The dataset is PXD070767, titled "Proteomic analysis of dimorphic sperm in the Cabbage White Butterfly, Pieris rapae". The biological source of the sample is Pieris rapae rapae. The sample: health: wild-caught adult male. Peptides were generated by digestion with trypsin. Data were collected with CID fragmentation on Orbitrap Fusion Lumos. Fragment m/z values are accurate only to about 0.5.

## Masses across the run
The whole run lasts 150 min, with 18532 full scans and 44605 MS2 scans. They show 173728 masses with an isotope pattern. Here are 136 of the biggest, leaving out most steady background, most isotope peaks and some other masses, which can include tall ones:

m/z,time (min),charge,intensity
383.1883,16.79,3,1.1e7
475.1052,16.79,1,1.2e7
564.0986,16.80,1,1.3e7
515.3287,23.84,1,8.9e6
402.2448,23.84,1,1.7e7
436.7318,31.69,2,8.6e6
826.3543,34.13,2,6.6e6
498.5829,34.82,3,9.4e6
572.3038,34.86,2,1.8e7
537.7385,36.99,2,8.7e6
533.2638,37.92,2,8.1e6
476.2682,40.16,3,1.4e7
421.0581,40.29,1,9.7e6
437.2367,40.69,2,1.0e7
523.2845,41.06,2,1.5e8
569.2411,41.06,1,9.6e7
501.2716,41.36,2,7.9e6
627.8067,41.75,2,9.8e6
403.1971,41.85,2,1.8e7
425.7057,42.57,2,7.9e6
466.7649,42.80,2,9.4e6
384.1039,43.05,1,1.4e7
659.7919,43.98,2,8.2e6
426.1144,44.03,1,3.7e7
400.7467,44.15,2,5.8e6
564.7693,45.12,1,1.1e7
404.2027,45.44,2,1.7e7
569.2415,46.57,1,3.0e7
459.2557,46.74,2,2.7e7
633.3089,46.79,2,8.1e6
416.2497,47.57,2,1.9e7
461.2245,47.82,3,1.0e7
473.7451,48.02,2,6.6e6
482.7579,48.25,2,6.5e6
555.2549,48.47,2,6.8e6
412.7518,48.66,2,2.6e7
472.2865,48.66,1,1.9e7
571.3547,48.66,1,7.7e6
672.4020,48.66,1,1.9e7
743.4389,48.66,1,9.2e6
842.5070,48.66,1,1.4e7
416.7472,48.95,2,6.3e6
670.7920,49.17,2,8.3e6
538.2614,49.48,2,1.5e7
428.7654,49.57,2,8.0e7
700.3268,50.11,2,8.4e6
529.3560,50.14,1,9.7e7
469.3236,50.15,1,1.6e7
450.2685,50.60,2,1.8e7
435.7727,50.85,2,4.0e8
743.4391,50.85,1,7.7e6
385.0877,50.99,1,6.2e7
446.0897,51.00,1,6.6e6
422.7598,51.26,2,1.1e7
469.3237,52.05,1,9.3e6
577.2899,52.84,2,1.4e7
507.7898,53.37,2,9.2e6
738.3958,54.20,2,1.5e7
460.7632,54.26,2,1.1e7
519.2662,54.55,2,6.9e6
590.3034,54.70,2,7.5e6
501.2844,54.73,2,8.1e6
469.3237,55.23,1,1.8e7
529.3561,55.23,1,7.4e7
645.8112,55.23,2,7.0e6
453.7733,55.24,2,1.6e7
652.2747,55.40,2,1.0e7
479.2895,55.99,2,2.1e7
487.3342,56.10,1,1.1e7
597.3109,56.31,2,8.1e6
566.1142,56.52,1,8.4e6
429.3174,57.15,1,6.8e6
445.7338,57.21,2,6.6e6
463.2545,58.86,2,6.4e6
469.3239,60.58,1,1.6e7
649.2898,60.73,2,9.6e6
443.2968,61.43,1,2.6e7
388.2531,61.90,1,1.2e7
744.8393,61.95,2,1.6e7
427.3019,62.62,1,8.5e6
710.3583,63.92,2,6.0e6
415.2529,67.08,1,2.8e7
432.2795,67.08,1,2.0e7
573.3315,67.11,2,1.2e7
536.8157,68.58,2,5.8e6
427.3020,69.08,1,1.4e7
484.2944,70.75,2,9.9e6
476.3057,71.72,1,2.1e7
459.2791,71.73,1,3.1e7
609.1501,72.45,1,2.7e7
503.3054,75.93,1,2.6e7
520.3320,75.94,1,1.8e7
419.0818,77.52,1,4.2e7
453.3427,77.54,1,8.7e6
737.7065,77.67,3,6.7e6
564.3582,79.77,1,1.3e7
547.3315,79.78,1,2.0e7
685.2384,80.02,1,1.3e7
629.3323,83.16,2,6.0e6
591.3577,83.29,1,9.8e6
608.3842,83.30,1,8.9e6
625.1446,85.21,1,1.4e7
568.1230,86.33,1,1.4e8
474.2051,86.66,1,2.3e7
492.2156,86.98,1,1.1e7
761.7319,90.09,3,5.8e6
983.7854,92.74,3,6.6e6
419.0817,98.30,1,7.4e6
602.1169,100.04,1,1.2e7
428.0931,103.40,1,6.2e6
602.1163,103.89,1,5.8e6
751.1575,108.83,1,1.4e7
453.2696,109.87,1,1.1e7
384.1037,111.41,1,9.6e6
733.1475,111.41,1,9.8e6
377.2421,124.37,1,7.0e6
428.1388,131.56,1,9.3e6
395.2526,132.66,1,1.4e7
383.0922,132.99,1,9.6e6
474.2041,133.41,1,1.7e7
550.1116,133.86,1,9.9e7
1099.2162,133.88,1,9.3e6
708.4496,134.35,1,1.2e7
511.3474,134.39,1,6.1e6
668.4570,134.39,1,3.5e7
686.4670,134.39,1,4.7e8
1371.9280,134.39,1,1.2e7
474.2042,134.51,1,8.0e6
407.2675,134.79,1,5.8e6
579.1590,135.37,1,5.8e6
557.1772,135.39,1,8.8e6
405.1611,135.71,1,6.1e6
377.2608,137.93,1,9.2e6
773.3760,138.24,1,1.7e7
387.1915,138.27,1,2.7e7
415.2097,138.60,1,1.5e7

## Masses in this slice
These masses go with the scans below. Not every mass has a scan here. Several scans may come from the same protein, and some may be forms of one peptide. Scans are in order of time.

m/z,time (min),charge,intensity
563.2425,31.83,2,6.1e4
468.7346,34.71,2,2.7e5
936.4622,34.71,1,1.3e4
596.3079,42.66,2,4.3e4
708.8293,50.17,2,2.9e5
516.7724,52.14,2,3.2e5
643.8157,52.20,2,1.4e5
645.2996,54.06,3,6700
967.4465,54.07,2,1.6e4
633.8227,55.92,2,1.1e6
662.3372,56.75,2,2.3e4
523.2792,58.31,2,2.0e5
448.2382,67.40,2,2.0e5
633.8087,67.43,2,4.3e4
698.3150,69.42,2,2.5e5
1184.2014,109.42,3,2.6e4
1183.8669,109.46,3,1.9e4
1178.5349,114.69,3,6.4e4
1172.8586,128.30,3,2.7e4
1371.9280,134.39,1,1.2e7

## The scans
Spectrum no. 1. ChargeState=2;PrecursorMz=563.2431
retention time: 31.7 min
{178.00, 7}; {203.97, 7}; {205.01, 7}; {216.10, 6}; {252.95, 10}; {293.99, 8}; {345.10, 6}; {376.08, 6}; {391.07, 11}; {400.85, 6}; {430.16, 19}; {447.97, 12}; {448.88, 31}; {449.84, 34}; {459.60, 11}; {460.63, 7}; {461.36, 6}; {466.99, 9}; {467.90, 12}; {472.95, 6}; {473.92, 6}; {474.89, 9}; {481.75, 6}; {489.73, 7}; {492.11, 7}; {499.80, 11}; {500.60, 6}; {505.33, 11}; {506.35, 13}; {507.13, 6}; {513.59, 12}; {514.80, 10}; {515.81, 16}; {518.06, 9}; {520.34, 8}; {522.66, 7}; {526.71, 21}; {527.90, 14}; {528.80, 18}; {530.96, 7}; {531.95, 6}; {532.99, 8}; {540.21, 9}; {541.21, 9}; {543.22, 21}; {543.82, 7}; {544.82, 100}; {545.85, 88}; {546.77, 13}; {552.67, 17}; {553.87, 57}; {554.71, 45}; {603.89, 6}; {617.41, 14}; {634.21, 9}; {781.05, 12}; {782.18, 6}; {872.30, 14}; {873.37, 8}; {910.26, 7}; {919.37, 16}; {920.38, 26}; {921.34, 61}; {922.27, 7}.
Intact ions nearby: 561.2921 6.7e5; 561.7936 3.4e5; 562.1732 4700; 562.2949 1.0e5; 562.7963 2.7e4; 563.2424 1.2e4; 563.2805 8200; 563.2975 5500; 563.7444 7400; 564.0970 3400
Matched peaks: 376.08 y3 | 505.33 y4 | 634.21 y5 | 910.26 y7 | 216.10 b2 | 345.10 b3 | 492.11 b4 | 553.87 p-H2O++
Best hit: TNEFEESNR
Reliability: almost certain
Protein: Metalloendopeptidase (PIBRA_LOCUS9446, A0A9P0TKE3, Pieris brassicae)

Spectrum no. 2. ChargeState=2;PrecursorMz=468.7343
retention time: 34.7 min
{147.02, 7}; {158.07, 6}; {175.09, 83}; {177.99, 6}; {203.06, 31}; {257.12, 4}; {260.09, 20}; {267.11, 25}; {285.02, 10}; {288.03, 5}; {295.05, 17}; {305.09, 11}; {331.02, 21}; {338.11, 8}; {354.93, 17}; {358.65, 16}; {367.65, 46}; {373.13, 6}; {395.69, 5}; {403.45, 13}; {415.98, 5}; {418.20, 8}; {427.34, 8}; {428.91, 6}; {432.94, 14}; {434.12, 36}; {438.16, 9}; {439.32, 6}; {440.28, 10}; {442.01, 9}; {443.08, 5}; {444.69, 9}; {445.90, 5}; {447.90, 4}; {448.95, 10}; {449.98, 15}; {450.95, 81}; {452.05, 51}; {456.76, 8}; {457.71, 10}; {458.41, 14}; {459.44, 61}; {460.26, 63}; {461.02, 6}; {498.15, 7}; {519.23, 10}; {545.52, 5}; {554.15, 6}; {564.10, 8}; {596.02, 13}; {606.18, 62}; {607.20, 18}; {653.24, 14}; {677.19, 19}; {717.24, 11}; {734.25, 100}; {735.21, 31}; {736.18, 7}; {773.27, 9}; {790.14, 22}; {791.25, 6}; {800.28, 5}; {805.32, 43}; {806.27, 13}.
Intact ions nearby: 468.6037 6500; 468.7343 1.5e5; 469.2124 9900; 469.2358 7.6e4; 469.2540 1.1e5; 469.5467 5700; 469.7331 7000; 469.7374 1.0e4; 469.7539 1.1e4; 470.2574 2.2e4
Matched peaks: 147.02 y1 | 260.09 y2 | 519.23 y4 | 606.18 y5 | 734.25 y6 | 367.65 y6++ | 805.32 y7 | 203.06 b2 | 331.02 b3 | 418.20 b4 | 677.19 b6 | 790.14 b7 | 717.24 y6-NH3 | 773.27 b7-NH3 | 175.09 a2 | 459.44 p-H2O++ | 607.20 y5 M+1 | 735.21 y6 M+1 | 791.25 b7 M+1 | 806.27 y7 M+1
Best hit: MAQSC(cam)VIK
Reliability: almost certain
Protein: Uncharacterized protein (PIBRA_LOCUS11085, A0A9P0TTM9, Pieris brassicae)

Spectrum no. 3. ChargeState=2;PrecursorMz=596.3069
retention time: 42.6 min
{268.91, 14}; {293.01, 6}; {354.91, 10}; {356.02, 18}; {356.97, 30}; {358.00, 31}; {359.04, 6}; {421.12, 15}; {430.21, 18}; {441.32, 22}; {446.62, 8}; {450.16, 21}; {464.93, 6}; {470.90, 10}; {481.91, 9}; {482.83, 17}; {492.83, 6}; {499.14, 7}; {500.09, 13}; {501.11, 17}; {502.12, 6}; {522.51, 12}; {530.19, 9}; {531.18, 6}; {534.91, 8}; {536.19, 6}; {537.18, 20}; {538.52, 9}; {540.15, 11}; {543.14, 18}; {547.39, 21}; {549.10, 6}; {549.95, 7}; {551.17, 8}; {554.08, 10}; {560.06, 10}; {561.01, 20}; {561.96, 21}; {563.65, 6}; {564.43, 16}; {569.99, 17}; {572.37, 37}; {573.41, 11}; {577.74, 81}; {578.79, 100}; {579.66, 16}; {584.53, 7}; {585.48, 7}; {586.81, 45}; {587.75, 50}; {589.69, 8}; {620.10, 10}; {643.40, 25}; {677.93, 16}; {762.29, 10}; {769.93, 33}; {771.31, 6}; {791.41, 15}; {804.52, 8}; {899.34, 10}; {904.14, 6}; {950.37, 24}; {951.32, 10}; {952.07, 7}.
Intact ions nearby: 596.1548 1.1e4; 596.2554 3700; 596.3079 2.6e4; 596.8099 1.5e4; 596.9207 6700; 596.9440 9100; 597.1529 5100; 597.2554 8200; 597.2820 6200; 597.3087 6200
Matched peaks: 430.21 y4 | 501.11 y5 | 572.37 y6 | 643.40 y7 | 771.31 y8 | 899.34 y9 | 293.01 b2 | 421.12 b3 | 549.10 b4 | 620.10 b5 | 762.29 b7 | 587.75 p-H2O++ | 502.12 y5 M+1 | 573.41 y6 M+1
Best hit: YEQQAAAAALR
Reliability: almost certain
Protein: Dynein regulatory complex subunit 4 (PIBRA_LOCUS10950, A0A9P0TRQ4, Pieris brassicae)

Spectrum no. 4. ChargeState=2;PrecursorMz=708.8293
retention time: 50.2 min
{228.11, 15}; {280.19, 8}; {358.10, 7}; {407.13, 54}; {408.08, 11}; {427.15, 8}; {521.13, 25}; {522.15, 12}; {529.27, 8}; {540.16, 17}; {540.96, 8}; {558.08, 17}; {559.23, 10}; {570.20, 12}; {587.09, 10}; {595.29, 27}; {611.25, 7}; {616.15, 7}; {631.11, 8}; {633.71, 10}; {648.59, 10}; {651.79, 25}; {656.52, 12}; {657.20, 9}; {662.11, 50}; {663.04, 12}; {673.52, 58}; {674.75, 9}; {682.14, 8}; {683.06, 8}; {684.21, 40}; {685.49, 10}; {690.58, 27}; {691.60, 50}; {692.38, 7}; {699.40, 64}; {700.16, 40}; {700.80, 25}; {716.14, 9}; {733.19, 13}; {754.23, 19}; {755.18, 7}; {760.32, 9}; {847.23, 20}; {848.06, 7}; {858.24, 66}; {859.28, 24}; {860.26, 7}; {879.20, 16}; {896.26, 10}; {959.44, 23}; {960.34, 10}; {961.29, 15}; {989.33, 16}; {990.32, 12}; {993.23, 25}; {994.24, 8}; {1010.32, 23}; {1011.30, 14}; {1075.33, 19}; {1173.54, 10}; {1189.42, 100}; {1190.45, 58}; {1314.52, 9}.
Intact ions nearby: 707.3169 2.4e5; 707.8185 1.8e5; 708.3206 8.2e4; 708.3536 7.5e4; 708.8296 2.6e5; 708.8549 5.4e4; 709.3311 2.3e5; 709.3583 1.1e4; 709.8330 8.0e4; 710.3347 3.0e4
Matched peaks: 407.13 y3 | 521.13 y4 | 684.21 y5 | 847.23 y6 | 961.29 y7 | 1075.33 y8 | 1189.42 y9 | 595.29 y9++ | 651.79 y10++ | 228.11 b2 | 570.20 b5 | 733.19 b6 | 896.26 b7 | 1010.32 b8 | 716.14 b6-NH3 | 879.20 b7-NH3 | 993.23 b8-NH3 | 699.40 p-H2O++ | 408.08 y3 M+1 | 848.06 y6 M+1 | 994.24 b8-NH3 M+1 | 1011.30 b8 M+1 | 1190.45 y9 M+1
Best hit: NINNNYYNPYK
Reliability: almost certain
Protein: a variant or close relative of Uncharacterized protein (PMACD_LOCUS5459, A0A821QV38, Pieris macdunnoughi)

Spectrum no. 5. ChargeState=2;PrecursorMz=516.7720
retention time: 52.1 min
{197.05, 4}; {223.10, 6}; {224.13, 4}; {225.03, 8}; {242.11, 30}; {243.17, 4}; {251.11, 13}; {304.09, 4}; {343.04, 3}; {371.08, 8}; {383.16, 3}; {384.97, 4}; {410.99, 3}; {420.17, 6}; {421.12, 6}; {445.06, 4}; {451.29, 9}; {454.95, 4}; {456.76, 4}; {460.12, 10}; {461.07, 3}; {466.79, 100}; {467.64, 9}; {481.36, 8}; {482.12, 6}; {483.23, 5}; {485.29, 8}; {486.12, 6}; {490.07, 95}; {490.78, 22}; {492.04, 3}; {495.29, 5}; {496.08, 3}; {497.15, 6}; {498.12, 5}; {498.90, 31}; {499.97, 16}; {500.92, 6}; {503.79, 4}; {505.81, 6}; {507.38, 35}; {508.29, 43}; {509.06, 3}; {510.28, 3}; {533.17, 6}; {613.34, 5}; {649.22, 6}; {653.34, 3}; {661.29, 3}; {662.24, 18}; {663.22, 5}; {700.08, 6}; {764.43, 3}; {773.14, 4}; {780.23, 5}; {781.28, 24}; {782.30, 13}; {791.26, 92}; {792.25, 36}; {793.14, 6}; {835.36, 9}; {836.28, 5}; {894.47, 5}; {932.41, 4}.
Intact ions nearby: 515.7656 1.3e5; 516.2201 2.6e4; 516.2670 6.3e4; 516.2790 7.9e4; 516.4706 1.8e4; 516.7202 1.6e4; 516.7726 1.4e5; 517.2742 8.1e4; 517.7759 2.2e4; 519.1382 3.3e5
Matched peaks: 420.17 y3 | 533.17 y4 | 662.24 y5 | 791.26 y6 | 460.12 y7++ | 371.08 b3 | 613.34 b5 | 451.29 y7-H2O++ | 225.03 b2-NH3 | 343.04 a3 | 242.11 b2 or y2-H2O | 507.38 p-H2O++ | 663.22 y5 M+1 | 792.25 y6 M+1
Best hit: LQEEIC(cam)LK
Reliability: almost certain
Protein: Metalloendopeptidase (PIBRA_LOCUS9446, A0A9P0TKE3, Pieris brassicae)

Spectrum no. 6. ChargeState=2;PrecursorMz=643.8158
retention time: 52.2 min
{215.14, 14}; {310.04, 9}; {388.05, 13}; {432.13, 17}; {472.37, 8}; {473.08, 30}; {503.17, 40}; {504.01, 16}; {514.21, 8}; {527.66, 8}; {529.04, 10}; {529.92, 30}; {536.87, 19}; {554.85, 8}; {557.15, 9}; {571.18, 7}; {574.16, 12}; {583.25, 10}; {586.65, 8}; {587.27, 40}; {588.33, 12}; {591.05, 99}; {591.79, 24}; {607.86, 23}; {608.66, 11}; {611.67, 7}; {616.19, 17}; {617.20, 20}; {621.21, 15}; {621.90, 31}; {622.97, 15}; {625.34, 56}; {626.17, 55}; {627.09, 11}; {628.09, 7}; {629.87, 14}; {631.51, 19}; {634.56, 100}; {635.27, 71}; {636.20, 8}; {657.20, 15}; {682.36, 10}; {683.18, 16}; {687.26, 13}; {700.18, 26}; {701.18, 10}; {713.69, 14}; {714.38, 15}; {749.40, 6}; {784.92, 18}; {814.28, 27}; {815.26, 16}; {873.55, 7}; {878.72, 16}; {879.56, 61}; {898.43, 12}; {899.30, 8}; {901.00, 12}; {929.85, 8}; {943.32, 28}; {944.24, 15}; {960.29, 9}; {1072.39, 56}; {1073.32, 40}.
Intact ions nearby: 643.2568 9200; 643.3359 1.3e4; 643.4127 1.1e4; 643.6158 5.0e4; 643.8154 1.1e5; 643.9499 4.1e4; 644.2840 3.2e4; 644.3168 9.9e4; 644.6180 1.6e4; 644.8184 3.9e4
Matched peaks: 310.04 y2 | 943.32 y7 | 472.37 y7++ | 1072.39 y8 | 536.87 y8++ | 215.14 b2 | 960.29 b8-NH3 | 473.08 y3 or b4 | 683.18 b6-NH3 or y5-NH3 | 700.18 y5 or b6 | 814.28 y6 or b7 | 634.56 p-H2O++ | 944.24 y7 M+1 | 1073.32 y8 M+1
Best hit: LTEENLNYYK
Reliability: almost certain
Protein: Metalloendopeptidase (PIBRA_LOCUS9446, A0A9P0TKE3, Pieris brassicae)

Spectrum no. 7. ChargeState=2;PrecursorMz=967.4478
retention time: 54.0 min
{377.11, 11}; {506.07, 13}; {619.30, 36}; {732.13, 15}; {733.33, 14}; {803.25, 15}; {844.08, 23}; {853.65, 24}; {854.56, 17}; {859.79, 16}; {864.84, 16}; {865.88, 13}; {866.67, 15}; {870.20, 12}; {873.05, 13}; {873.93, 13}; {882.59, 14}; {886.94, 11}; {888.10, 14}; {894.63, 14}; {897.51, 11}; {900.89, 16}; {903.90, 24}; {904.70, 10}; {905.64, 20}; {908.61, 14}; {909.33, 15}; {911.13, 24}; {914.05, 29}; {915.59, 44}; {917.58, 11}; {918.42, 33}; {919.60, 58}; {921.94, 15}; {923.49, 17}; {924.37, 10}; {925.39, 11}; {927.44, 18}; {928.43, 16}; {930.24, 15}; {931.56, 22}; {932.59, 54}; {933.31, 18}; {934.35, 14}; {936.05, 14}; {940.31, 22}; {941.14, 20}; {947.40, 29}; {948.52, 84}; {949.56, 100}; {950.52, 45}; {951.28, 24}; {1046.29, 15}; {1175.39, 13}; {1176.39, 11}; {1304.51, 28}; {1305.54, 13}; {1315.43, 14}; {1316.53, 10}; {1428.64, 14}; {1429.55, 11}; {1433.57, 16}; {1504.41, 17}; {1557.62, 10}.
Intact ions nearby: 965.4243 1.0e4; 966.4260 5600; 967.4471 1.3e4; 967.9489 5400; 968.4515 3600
Matched peaks: 377.11 y3 | 506.07 y4 | 619.30 y5 | 803.25 y7 | 932.59 y8 | 1046.29 y9 | 1175.39 y10 | 1304.51 y11 | 1315.43 b12 | 1428.64 b13 | 1557.62 b14 | 870.20 b8-H2O | 1176.39 y10 M+1 | 1305.54 y11 M+1 | 1316.53 b12 M+1 | 1429.55 b13 M+1
Best hit: ATEEAQEENEALLETEK
Reliability: almost certain
Protein: a variant or close relative of Dynein regulatory complex subunit 4 (PIBRA_LOCUS10950, A0A9P0TRQ4, Pieris brassicae)

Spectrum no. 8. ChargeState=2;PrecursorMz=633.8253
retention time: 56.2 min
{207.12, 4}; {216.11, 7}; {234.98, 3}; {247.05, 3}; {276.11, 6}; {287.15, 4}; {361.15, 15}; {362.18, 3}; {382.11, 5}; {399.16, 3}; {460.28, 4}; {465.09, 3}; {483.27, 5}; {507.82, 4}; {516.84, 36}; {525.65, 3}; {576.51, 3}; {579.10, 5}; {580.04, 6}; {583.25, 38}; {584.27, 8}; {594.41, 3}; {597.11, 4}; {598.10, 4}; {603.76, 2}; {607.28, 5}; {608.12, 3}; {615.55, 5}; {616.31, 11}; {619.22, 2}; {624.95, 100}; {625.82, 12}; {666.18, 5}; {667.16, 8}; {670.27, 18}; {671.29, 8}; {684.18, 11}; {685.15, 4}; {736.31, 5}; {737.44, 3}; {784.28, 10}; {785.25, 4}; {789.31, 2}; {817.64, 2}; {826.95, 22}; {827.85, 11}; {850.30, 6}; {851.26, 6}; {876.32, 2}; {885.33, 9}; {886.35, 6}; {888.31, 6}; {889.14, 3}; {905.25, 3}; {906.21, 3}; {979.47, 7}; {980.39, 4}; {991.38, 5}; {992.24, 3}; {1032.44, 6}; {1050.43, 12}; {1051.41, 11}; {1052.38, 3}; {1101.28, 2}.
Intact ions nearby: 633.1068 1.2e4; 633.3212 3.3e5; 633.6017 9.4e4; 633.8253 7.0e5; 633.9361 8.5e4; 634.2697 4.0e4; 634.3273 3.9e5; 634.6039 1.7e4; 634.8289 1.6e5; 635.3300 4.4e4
Matched peaks: 276.11 y2 | 583.25 y5 | 670.27 y6 | 784.28 y7 | 885.33 y8 | 1032.44 y9 | 516.84 y9++ | 234.98 b2 | 382.11 b3 | 483.27 b4 | 597.11 b5 | 684.18 b6 | 991.38 b9 | 465.09 b4-H2O | 579.10 b5-H2O | 580.04 b5-NH3 | 666.18 b6-H2O | 667.16 b6-NH3 | 850.30 a8 | 624.95 p-H2O++ | 584.27 y5 M+1 | 671.29 y6 M+1 | 685.15 b6 M+1 | 785.25 y7 M+1 | 886.35 y8 M+1 | 992.24 b9 M+1
Best hit: AYFTNSPPITR
Reliability: almost certain
Protein: Uncharacterized protein (PIBRA_LOCUS11085, A0A9P0TTM9, Pieris brassicae)

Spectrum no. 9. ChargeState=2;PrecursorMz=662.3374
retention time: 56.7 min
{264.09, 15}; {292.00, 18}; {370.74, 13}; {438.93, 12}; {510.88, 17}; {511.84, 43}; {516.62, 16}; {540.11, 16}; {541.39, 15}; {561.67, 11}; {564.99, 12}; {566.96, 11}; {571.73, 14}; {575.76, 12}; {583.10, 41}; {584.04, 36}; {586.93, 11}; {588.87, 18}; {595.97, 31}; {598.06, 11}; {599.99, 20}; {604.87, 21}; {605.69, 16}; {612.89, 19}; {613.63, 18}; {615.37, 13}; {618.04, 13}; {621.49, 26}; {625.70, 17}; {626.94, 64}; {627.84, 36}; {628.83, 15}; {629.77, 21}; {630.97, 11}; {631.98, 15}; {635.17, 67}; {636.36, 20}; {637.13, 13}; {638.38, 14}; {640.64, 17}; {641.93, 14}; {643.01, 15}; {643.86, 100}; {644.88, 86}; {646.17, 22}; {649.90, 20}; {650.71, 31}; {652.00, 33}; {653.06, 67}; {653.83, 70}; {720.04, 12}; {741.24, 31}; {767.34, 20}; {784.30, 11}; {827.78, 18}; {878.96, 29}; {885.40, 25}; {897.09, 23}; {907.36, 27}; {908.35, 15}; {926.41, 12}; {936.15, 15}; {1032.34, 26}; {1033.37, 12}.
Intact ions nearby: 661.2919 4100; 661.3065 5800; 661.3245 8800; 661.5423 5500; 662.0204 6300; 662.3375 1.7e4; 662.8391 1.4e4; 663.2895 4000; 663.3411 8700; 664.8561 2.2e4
Relative to scan 8, this peptide measures about 57.02 Da heavier. The peaks in common include scan 8's y5, y7, y8, y9 and y9++. Shifted by that mass: that scan's b2 to 292.00, b3 to 438.93, b4 to 540.11, b6 to 741.24.
Matched peaks: 583.10 y5 | 784.30 y7 | 885.40 y8 | 1032.34 y9 | 516.62 y9++ | 292.00 b2 | 438.93 b3 | 540.11 b4 | 741.24 b6 | 264.09 a2 | 653.06 p-H2O++ | 1033.37 y9 M+1
Best hit: (cam)-AYFTNSPPITR
Reliability: more likely than not
Protein: Uncharacterized protein (PIBRA_LOCUS11085, A0A9P0TTM9, Pieris brassicae), if the peptide is right

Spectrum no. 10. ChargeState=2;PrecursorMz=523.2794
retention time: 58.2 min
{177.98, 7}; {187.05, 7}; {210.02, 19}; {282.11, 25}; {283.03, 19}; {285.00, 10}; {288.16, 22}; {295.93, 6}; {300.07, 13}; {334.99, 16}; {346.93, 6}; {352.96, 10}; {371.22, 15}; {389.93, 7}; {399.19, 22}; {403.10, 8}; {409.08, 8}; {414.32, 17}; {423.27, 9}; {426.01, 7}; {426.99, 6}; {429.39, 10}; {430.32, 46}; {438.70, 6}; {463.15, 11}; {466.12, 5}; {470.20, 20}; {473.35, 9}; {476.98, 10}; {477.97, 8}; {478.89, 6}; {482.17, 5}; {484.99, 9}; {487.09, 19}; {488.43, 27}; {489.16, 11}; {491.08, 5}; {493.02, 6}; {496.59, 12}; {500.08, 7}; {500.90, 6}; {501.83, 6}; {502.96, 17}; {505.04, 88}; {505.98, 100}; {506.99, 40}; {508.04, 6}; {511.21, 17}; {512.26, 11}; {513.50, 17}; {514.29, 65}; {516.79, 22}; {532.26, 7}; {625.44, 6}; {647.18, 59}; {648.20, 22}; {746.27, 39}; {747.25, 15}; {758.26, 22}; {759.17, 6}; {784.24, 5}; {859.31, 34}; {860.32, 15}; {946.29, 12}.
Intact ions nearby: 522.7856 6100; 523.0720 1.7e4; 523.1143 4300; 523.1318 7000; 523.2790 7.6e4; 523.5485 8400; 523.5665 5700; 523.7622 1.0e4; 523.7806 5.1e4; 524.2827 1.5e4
Matched peaks: 288.16 y2 | 403.10 y3 | 532.26 y4 | 647.18 y5 | 746.27 y6 | 859.31 y7 | 430.32 y7++ | 946.29 y8 | 187.05 b2 | 300.07 b3 | 399.19 b4 | 758.26 b7 | 282.11 b3-H2O | 371.22 a4 | 514.29 p-H2O++ | 648.20 y5 M+1 | 747.25 y6 M+1 | 759.17 b7 M+1 | 860.32 y7 M+1
Best hit: VSLVDEDLR
Reliability: almost certain
Protein: Exonuclease domain-containing protein (PIBRA_LOCUS9398, A0A9P0XEB1, Pieris brassicae)

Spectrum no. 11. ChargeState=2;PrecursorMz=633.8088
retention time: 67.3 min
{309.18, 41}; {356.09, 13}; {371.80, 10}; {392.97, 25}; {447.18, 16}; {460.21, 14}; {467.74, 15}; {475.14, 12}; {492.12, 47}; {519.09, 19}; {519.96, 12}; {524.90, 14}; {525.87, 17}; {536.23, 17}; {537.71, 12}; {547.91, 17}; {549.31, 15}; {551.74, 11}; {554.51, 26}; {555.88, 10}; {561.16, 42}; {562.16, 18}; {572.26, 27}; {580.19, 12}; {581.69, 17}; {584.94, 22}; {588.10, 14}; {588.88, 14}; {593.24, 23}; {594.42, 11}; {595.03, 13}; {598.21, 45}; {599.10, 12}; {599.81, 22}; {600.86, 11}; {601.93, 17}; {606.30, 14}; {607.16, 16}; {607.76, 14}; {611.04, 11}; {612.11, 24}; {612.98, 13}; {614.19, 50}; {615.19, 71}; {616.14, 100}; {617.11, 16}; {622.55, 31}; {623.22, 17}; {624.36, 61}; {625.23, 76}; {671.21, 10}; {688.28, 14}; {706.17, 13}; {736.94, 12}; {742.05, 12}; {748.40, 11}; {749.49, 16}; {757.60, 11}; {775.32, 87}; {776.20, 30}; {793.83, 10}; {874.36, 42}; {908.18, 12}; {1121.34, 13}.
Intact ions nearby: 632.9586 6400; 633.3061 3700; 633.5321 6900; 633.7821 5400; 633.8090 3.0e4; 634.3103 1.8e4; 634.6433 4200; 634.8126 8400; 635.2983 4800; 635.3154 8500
Matched peaks: 447.18 y3 | 561.16 y4 | 775.32 y6 | 874.36 y7 | 392.97 b3 | 492.12 b4 | 593.24 b5 | 706.17 b6 | 475.14 b4-NH3 | 688.28 b6-H2O | 624.36 p-H2O++ | 562.16 y4 M+1 | 594.42 b5 M+1 | 776.20 y6 M+1
Best hit: DNYVTINWNK
Reliability: almost certain
Protein: Metalloendopeptidase (PIBRA_LOCUS9446, A0A9P0TKE3, Pieris brassicae)

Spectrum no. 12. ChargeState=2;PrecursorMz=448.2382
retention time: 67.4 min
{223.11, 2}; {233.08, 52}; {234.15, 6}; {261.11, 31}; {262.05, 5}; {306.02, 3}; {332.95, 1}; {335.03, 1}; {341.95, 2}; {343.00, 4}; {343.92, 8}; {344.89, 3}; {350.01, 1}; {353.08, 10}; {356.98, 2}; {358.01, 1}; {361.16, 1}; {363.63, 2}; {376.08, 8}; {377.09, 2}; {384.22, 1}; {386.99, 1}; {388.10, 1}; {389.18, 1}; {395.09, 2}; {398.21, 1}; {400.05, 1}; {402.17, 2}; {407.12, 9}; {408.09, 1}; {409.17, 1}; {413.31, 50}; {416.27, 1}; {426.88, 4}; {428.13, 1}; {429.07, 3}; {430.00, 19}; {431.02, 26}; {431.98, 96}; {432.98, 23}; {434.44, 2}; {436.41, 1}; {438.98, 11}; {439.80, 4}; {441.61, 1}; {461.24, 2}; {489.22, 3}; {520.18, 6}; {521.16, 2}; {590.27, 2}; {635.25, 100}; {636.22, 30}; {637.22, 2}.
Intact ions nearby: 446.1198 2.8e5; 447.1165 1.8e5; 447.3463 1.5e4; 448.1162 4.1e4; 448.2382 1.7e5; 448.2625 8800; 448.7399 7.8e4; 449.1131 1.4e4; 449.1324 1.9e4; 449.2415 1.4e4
Matched peaks: 306.02 y2 | 407.12 y3 | 520.18 y4 | 635.25 y5 | 261.11 b2 | 376.08 b3 | 489.22 b4 | 233.08 a2 | 438.98 p-H2O++ | 377.09 b3 M+1 | 408.09 y3 M+1 | 521.16 y4 M+1 | 636.22 y5 M+1
Best hit: FLDLTMR
Reliability: more likely than not
Protein: a variant or close relative of Uncharacterized protein (PMACD_LOCUS5459, A0A821QV38, Pieris macdunnoughi), if the peptide is right

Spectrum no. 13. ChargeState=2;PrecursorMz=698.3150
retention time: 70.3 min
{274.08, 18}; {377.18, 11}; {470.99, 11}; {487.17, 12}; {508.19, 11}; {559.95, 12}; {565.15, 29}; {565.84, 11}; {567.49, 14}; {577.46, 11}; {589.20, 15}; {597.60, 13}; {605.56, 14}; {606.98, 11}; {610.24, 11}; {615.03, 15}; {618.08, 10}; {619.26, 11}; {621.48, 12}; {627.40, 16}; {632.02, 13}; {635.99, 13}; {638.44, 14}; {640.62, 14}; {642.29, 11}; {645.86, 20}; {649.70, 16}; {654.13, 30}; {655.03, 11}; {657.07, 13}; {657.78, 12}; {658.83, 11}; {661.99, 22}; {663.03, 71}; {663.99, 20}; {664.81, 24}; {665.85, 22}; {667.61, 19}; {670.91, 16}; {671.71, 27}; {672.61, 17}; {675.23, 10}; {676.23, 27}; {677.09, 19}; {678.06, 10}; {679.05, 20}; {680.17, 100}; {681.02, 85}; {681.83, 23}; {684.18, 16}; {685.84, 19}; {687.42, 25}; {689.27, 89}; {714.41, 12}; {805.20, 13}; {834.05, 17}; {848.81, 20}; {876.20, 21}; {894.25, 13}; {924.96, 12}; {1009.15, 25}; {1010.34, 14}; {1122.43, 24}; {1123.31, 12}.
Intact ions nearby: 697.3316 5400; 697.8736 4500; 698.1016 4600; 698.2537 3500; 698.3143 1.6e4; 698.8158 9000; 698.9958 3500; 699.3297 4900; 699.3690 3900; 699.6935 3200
Matched peaks: 377.18 y3 | 508.19 y4 | 565.15 y5 | 894.25 y8 | 1122.43 y10 | 274.08 b2 | 589.20 b5 | 676.23 y6-H2O | 684.18 b6-H2O | 689.27 p-H2O++ | 1123.31 y10 M+1
Best hit: LC(cam)LDSIEGMSDR
Reliability: almost certain
Protein: Uncharacterized protein (PIBRA_LOCUS11085, A0A9P0TTM9, Pieris brassicae)

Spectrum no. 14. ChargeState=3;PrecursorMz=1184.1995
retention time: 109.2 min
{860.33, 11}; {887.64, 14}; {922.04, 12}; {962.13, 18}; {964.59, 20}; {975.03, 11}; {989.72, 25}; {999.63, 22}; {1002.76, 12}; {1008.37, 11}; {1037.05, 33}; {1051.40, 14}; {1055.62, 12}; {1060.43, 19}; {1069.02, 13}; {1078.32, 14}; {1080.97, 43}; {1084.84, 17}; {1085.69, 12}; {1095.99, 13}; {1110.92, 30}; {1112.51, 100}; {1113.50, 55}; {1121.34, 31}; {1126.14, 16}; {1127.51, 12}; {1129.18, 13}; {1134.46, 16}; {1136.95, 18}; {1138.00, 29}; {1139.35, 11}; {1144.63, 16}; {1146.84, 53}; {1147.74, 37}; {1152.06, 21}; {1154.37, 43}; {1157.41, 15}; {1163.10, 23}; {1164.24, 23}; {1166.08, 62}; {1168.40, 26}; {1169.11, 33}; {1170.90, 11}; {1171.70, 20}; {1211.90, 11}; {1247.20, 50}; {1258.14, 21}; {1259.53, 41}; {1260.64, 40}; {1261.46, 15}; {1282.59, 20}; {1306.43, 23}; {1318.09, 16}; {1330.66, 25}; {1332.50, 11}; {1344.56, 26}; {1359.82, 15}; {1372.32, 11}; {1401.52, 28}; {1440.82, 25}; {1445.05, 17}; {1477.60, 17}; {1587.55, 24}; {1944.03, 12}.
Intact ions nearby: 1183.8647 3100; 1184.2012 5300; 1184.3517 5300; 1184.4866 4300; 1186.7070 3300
Matched peaks: 1112.51 y10 | 1259.53 y11 | 1330.66 y12 | 1477.60 y13 | 860.33 y15++ | 1055.62 y18++ | 1169.11 y20++ | 1306.43 y22++ | 1445.05 y24++ | 1037.05 b17++ | 1110.92 b18++ | 1136.95 b19-H2O++ | 1113.50 y10 M+1 | 1260.64 y11 M+1
Best hit: C(cam)QLASTYNDC(cam)LNENM(ox)IEFAFPLDLAEEAVR at M+1
Reliability: about even
Other candidates: C(cam)QLASTYN(deam)DC(cam)LNENM(ox)IEFAFPLDLAEEAVR, less likely; C(cam)Q(deam)LASTYNDC(cam)LNENM(ox)IEFAFPLDLAEEAVR, less likely; C(cam)QLASTYNDC(cam)LNEN(deam)M(ox)IEFAFPLDLAEEAVR, less likely
Protein: Uncharacterized protein (PIBRA_LOCUS11085, A0A9P0TTM9, Pieris brassicae)

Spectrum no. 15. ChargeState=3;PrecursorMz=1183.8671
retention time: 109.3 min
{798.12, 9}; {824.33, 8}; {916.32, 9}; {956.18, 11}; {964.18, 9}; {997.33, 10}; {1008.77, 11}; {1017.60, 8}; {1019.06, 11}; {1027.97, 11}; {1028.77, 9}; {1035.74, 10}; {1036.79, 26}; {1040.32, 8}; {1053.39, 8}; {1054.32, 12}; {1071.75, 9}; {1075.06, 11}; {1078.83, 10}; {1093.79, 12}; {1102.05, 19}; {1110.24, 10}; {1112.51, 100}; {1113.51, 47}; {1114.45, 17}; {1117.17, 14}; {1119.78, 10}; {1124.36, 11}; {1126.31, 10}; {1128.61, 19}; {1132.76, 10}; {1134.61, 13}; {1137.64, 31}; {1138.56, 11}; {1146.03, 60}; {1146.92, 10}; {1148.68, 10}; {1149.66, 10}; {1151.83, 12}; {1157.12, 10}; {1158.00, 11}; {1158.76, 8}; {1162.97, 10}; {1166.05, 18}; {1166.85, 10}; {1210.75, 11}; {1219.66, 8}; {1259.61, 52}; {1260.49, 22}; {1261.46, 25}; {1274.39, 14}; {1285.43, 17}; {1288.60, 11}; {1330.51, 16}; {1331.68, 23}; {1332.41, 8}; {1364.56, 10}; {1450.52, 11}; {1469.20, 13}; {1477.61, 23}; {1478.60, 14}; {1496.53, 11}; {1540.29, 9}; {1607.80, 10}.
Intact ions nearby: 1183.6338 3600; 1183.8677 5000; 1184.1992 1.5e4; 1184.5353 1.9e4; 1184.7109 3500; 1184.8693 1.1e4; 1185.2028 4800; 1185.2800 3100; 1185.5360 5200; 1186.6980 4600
Matched peaks: 1112.51 y10 | 1259.61 y11 | 1330.51 y12 | 1477.61 y13 | 824.33 b7 | 1053.39 b9 | 1036.79 b17++ | 1146.03 b19++ | 1219.66 b20++ | 1113.51 y10 M+1 | 1260.49 y11 M+1 | 1478.60 y13 M+1
Best hit: C(cam)QLASTYNDC(cam)LNENM(ox)IEFAFPLDLAEEAVR
Reliability: about even
Protein: Uncharacterized protein (PIBRA_LOCUS11085, A0A9P0TTM9, Pieris brassicae), if the peptide is right

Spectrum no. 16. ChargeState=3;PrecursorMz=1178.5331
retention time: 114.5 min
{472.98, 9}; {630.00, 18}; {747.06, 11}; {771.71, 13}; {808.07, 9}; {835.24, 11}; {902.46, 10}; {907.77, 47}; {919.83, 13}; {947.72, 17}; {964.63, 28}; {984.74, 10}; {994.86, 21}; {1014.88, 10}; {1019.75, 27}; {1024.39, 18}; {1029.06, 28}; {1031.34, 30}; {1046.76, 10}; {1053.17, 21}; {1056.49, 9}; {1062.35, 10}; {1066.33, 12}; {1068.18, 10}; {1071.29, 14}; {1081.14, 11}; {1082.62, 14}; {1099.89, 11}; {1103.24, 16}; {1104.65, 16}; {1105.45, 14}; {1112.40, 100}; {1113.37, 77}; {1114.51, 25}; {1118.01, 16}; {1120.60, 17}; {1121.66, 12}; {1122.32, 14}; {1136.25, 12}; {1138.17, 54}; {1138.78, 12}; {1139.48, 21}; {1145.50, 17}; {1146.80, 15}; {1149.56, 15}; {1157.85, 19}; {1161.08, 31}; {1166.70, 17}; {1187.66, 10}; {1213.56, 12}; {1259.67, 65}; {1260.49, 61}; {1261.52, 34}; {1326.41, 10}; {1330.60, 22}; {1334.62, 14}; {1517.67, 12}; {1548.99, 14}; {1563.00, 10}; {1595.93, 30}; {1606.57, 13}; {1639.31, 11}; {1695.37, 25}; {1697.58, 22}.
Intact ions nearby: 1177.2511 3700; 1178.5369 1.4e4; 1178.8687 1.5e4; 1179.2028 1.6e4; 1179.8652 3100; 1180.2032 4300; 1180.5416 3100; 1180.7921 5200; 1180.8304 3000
Matched peaks: 902.46 y8 | 1112.40 y10 | 1259.67 y11 | 1330.60 y12 | 1606.57 y14 | 1104.65 y19++ | 1161.08 y20++ | 472.98 b4 | 1053.17 b9 | 1326.41 b11 | 907.77 b15++ | 964.63 b16++ | 1029.06 b17++ | 1138.17 b19++ | 1113.37 y10 M+1 | 1260.49 y11 M+1
Best hit: C(cam)QLASTYNDC(cam)LNENMIEFAFPLDLAEEAVR
Reliability: highly likely
Protein: Uncharacterized protein (PIBRA_LOCUS11085, A0A9P0TTM9, Pieris brassicae)

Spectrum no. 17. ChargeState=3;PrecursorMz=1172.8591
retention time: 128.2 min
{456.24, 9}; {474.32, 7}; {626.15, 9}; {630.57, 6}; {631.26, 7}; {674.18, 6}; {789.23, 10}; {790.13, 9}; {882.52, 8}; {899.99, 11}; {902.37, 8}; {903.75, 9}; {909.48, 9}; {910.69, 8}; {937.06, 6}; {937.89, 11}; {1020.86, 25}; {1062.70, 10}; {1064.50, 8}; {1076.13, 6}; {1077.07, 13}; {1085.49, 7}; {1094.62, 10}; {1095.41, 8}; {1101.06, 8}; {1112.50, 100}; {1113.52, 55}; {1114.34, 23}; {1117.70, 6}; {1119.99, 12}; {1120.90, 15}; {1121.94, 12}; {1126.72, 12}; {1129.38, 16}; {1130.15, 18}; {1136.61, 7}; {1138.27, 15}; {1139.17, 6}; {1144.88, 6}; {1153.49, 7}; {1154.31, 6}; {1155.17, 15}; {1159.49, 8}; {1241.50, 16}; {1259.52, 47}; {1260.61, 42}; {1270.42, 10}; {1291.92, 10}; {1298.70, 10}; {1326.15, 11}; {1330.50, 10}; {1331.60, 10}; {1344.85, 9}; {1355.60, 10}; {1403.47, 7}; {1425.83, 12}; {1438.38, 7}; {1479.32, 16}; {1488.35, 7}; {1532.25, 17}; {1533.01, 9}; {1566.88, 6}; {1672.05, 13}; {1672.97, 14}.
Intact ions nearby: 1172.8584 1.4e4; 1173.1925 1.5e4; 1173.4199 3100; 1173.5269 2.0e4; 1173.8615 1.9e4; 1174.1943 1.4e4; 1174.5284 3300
Matched peaks: 474.32 y4 | 674.18 y6 | 902.37 y8 | 1112.50 y10 | 1259.52 y11 | 630.57 y11++ | 1330.50 y12 | 1298.70 y22++ | 1355.60 y23++ | 1566.88 y27++ | 1020.86 b17++ | 1129.38 b19++ | 1672.05 b29++ | 626.15 b6-H2O | 789.23 b7-H2O | 456.24 b4 or y4-H2O | 1241.50 y21++ or y11-H2O | 1113.52 y10 M+1 | 1260.61 y11 M+1
Best hit: C(cam)Q(-nh3)LASTYNDC(cam)LNENMIEFAFPLDLAEEAVR
Reliability: less likely
Protein: Uncharacterized protein (PIBRA_LOCUS11085, A0A9P0TTM9, Pieris brassicae), if the peptide is right

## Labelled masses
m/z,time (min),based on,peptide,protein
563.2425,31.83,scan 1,TNEFEESNR,Metalloendopeptidase (A0A9P0TKE3)
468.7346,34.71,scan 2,MAQSC(cam)VIK,Uncharacterized protein (A0A9P0TTM9)
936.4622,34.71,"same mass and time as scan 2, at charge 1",MAQSC(cam)VIK,Uncharacterized protein (A0A9P0TTM9)
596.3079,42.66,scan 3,YEQQAAAAALR,Dynein regulatory complex subunit 4 (A0A9P0TRQ4)
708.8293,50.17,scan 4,NINNNYYNPYK,a variant or close relative of Uncharacterized protein (A0A821QV38)
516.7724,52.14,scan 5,LQEEIC(cam)LK,Metalloendopeptidase (A0A9P0TKE3)
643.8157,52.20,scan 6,LTEENLNYYK,Metalloendopeptidase (A0A9P0TKE3)
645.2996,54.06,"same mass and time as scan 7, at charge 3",ATEEAQEENEALLETEK,a variant or close relative of Dynein regulatory complex subunit 4 (A0A9P0TRQ4)
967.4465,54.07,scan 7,ATEEAQEENEALLETEK,a variant or close relative of Dynein regulatory complex subunit 4 (A0A9P0TRQ4)
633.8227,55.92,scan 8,AYFTNSPPITR,Uncharacterized protein (A0A9P0TTM9)
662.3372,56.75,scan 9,(cam)-AYFTNSPPITR (uncertain),"Uncharacterized protein (A0A9P0TTM9), if the peptide is right"
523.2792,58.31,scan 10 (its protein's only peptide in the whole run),VSLVDEDLR,Exonuclease domain-containing protein (A0A9P0XEB1) (rests on one peptide)
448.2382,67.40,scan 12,FLDLTMR (uncertain),"a variant or close relative of Uncharacterized protein (A0A821QV38), if the peptide is right"
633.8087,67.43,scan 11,DNYVTINWNK,Metalloendopeptidase (A0A9P0TKE3)
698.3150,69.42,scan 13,LC(cam)LDSIEGMSDR,Uncharacterized protein (A0A9P0TTM9)
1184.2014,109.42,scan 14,C(cam)QLASTYNDC(cam)LNENM(ox)IEFAFPLDLAEEAVR at M+1 (uncertain),Uncharacterized protein (A0A9P0TTM9)
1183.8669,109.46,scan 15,C(cam)QLASTYNDC(cam)LNENM(ox)IEFAFPLDLAEEAVR (uncertain),"Uncharacterized protein (A0A9P0TTM9), if the peptide is right"
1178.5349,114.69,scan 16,C(cam)QLASTYNDC(cam)LNENMIEFAFPLDLAEEAVR,Uncharacterized protein (A0A9P0TTM9)
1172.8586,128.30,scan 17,C(cam)Q(-nh3)LASTYNDC(cam)LNENMIEFAFPLDLAEEAVR (only a guess),"Uncharacterized protein (A0A9P0TTM9), if the peptide is right"
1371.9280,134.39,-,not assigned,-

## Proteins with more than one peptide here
- Scans 1, 5, 6 and 11: 4 peptides of Metalloendopeptidase (PIBRA_LOCUS9446, A0A9P0TKE3, Pieris brassicae). These scans cover residues 228-235, 315-323, 359-368 and 481-490 of its 584 residues.
- Scans 2, 8, 13, 14 and 16: 4 peptides of Uncharacterized protein (PIBRA_LOCUS11085, A0A9P0TTM9, Pieris brassicae). These scans cover residues 43-50, 60-70 and 120-161 of its 171 residues. Scans 9, 15 and 17 may belong here too.
- Scans 3 and 7: 2 peptides of Dynein regulatory complex subunit 4 (PIBRA_LOCUS10950, A0A9P0TRQ4, Pieris brassicae) or of its close relatives.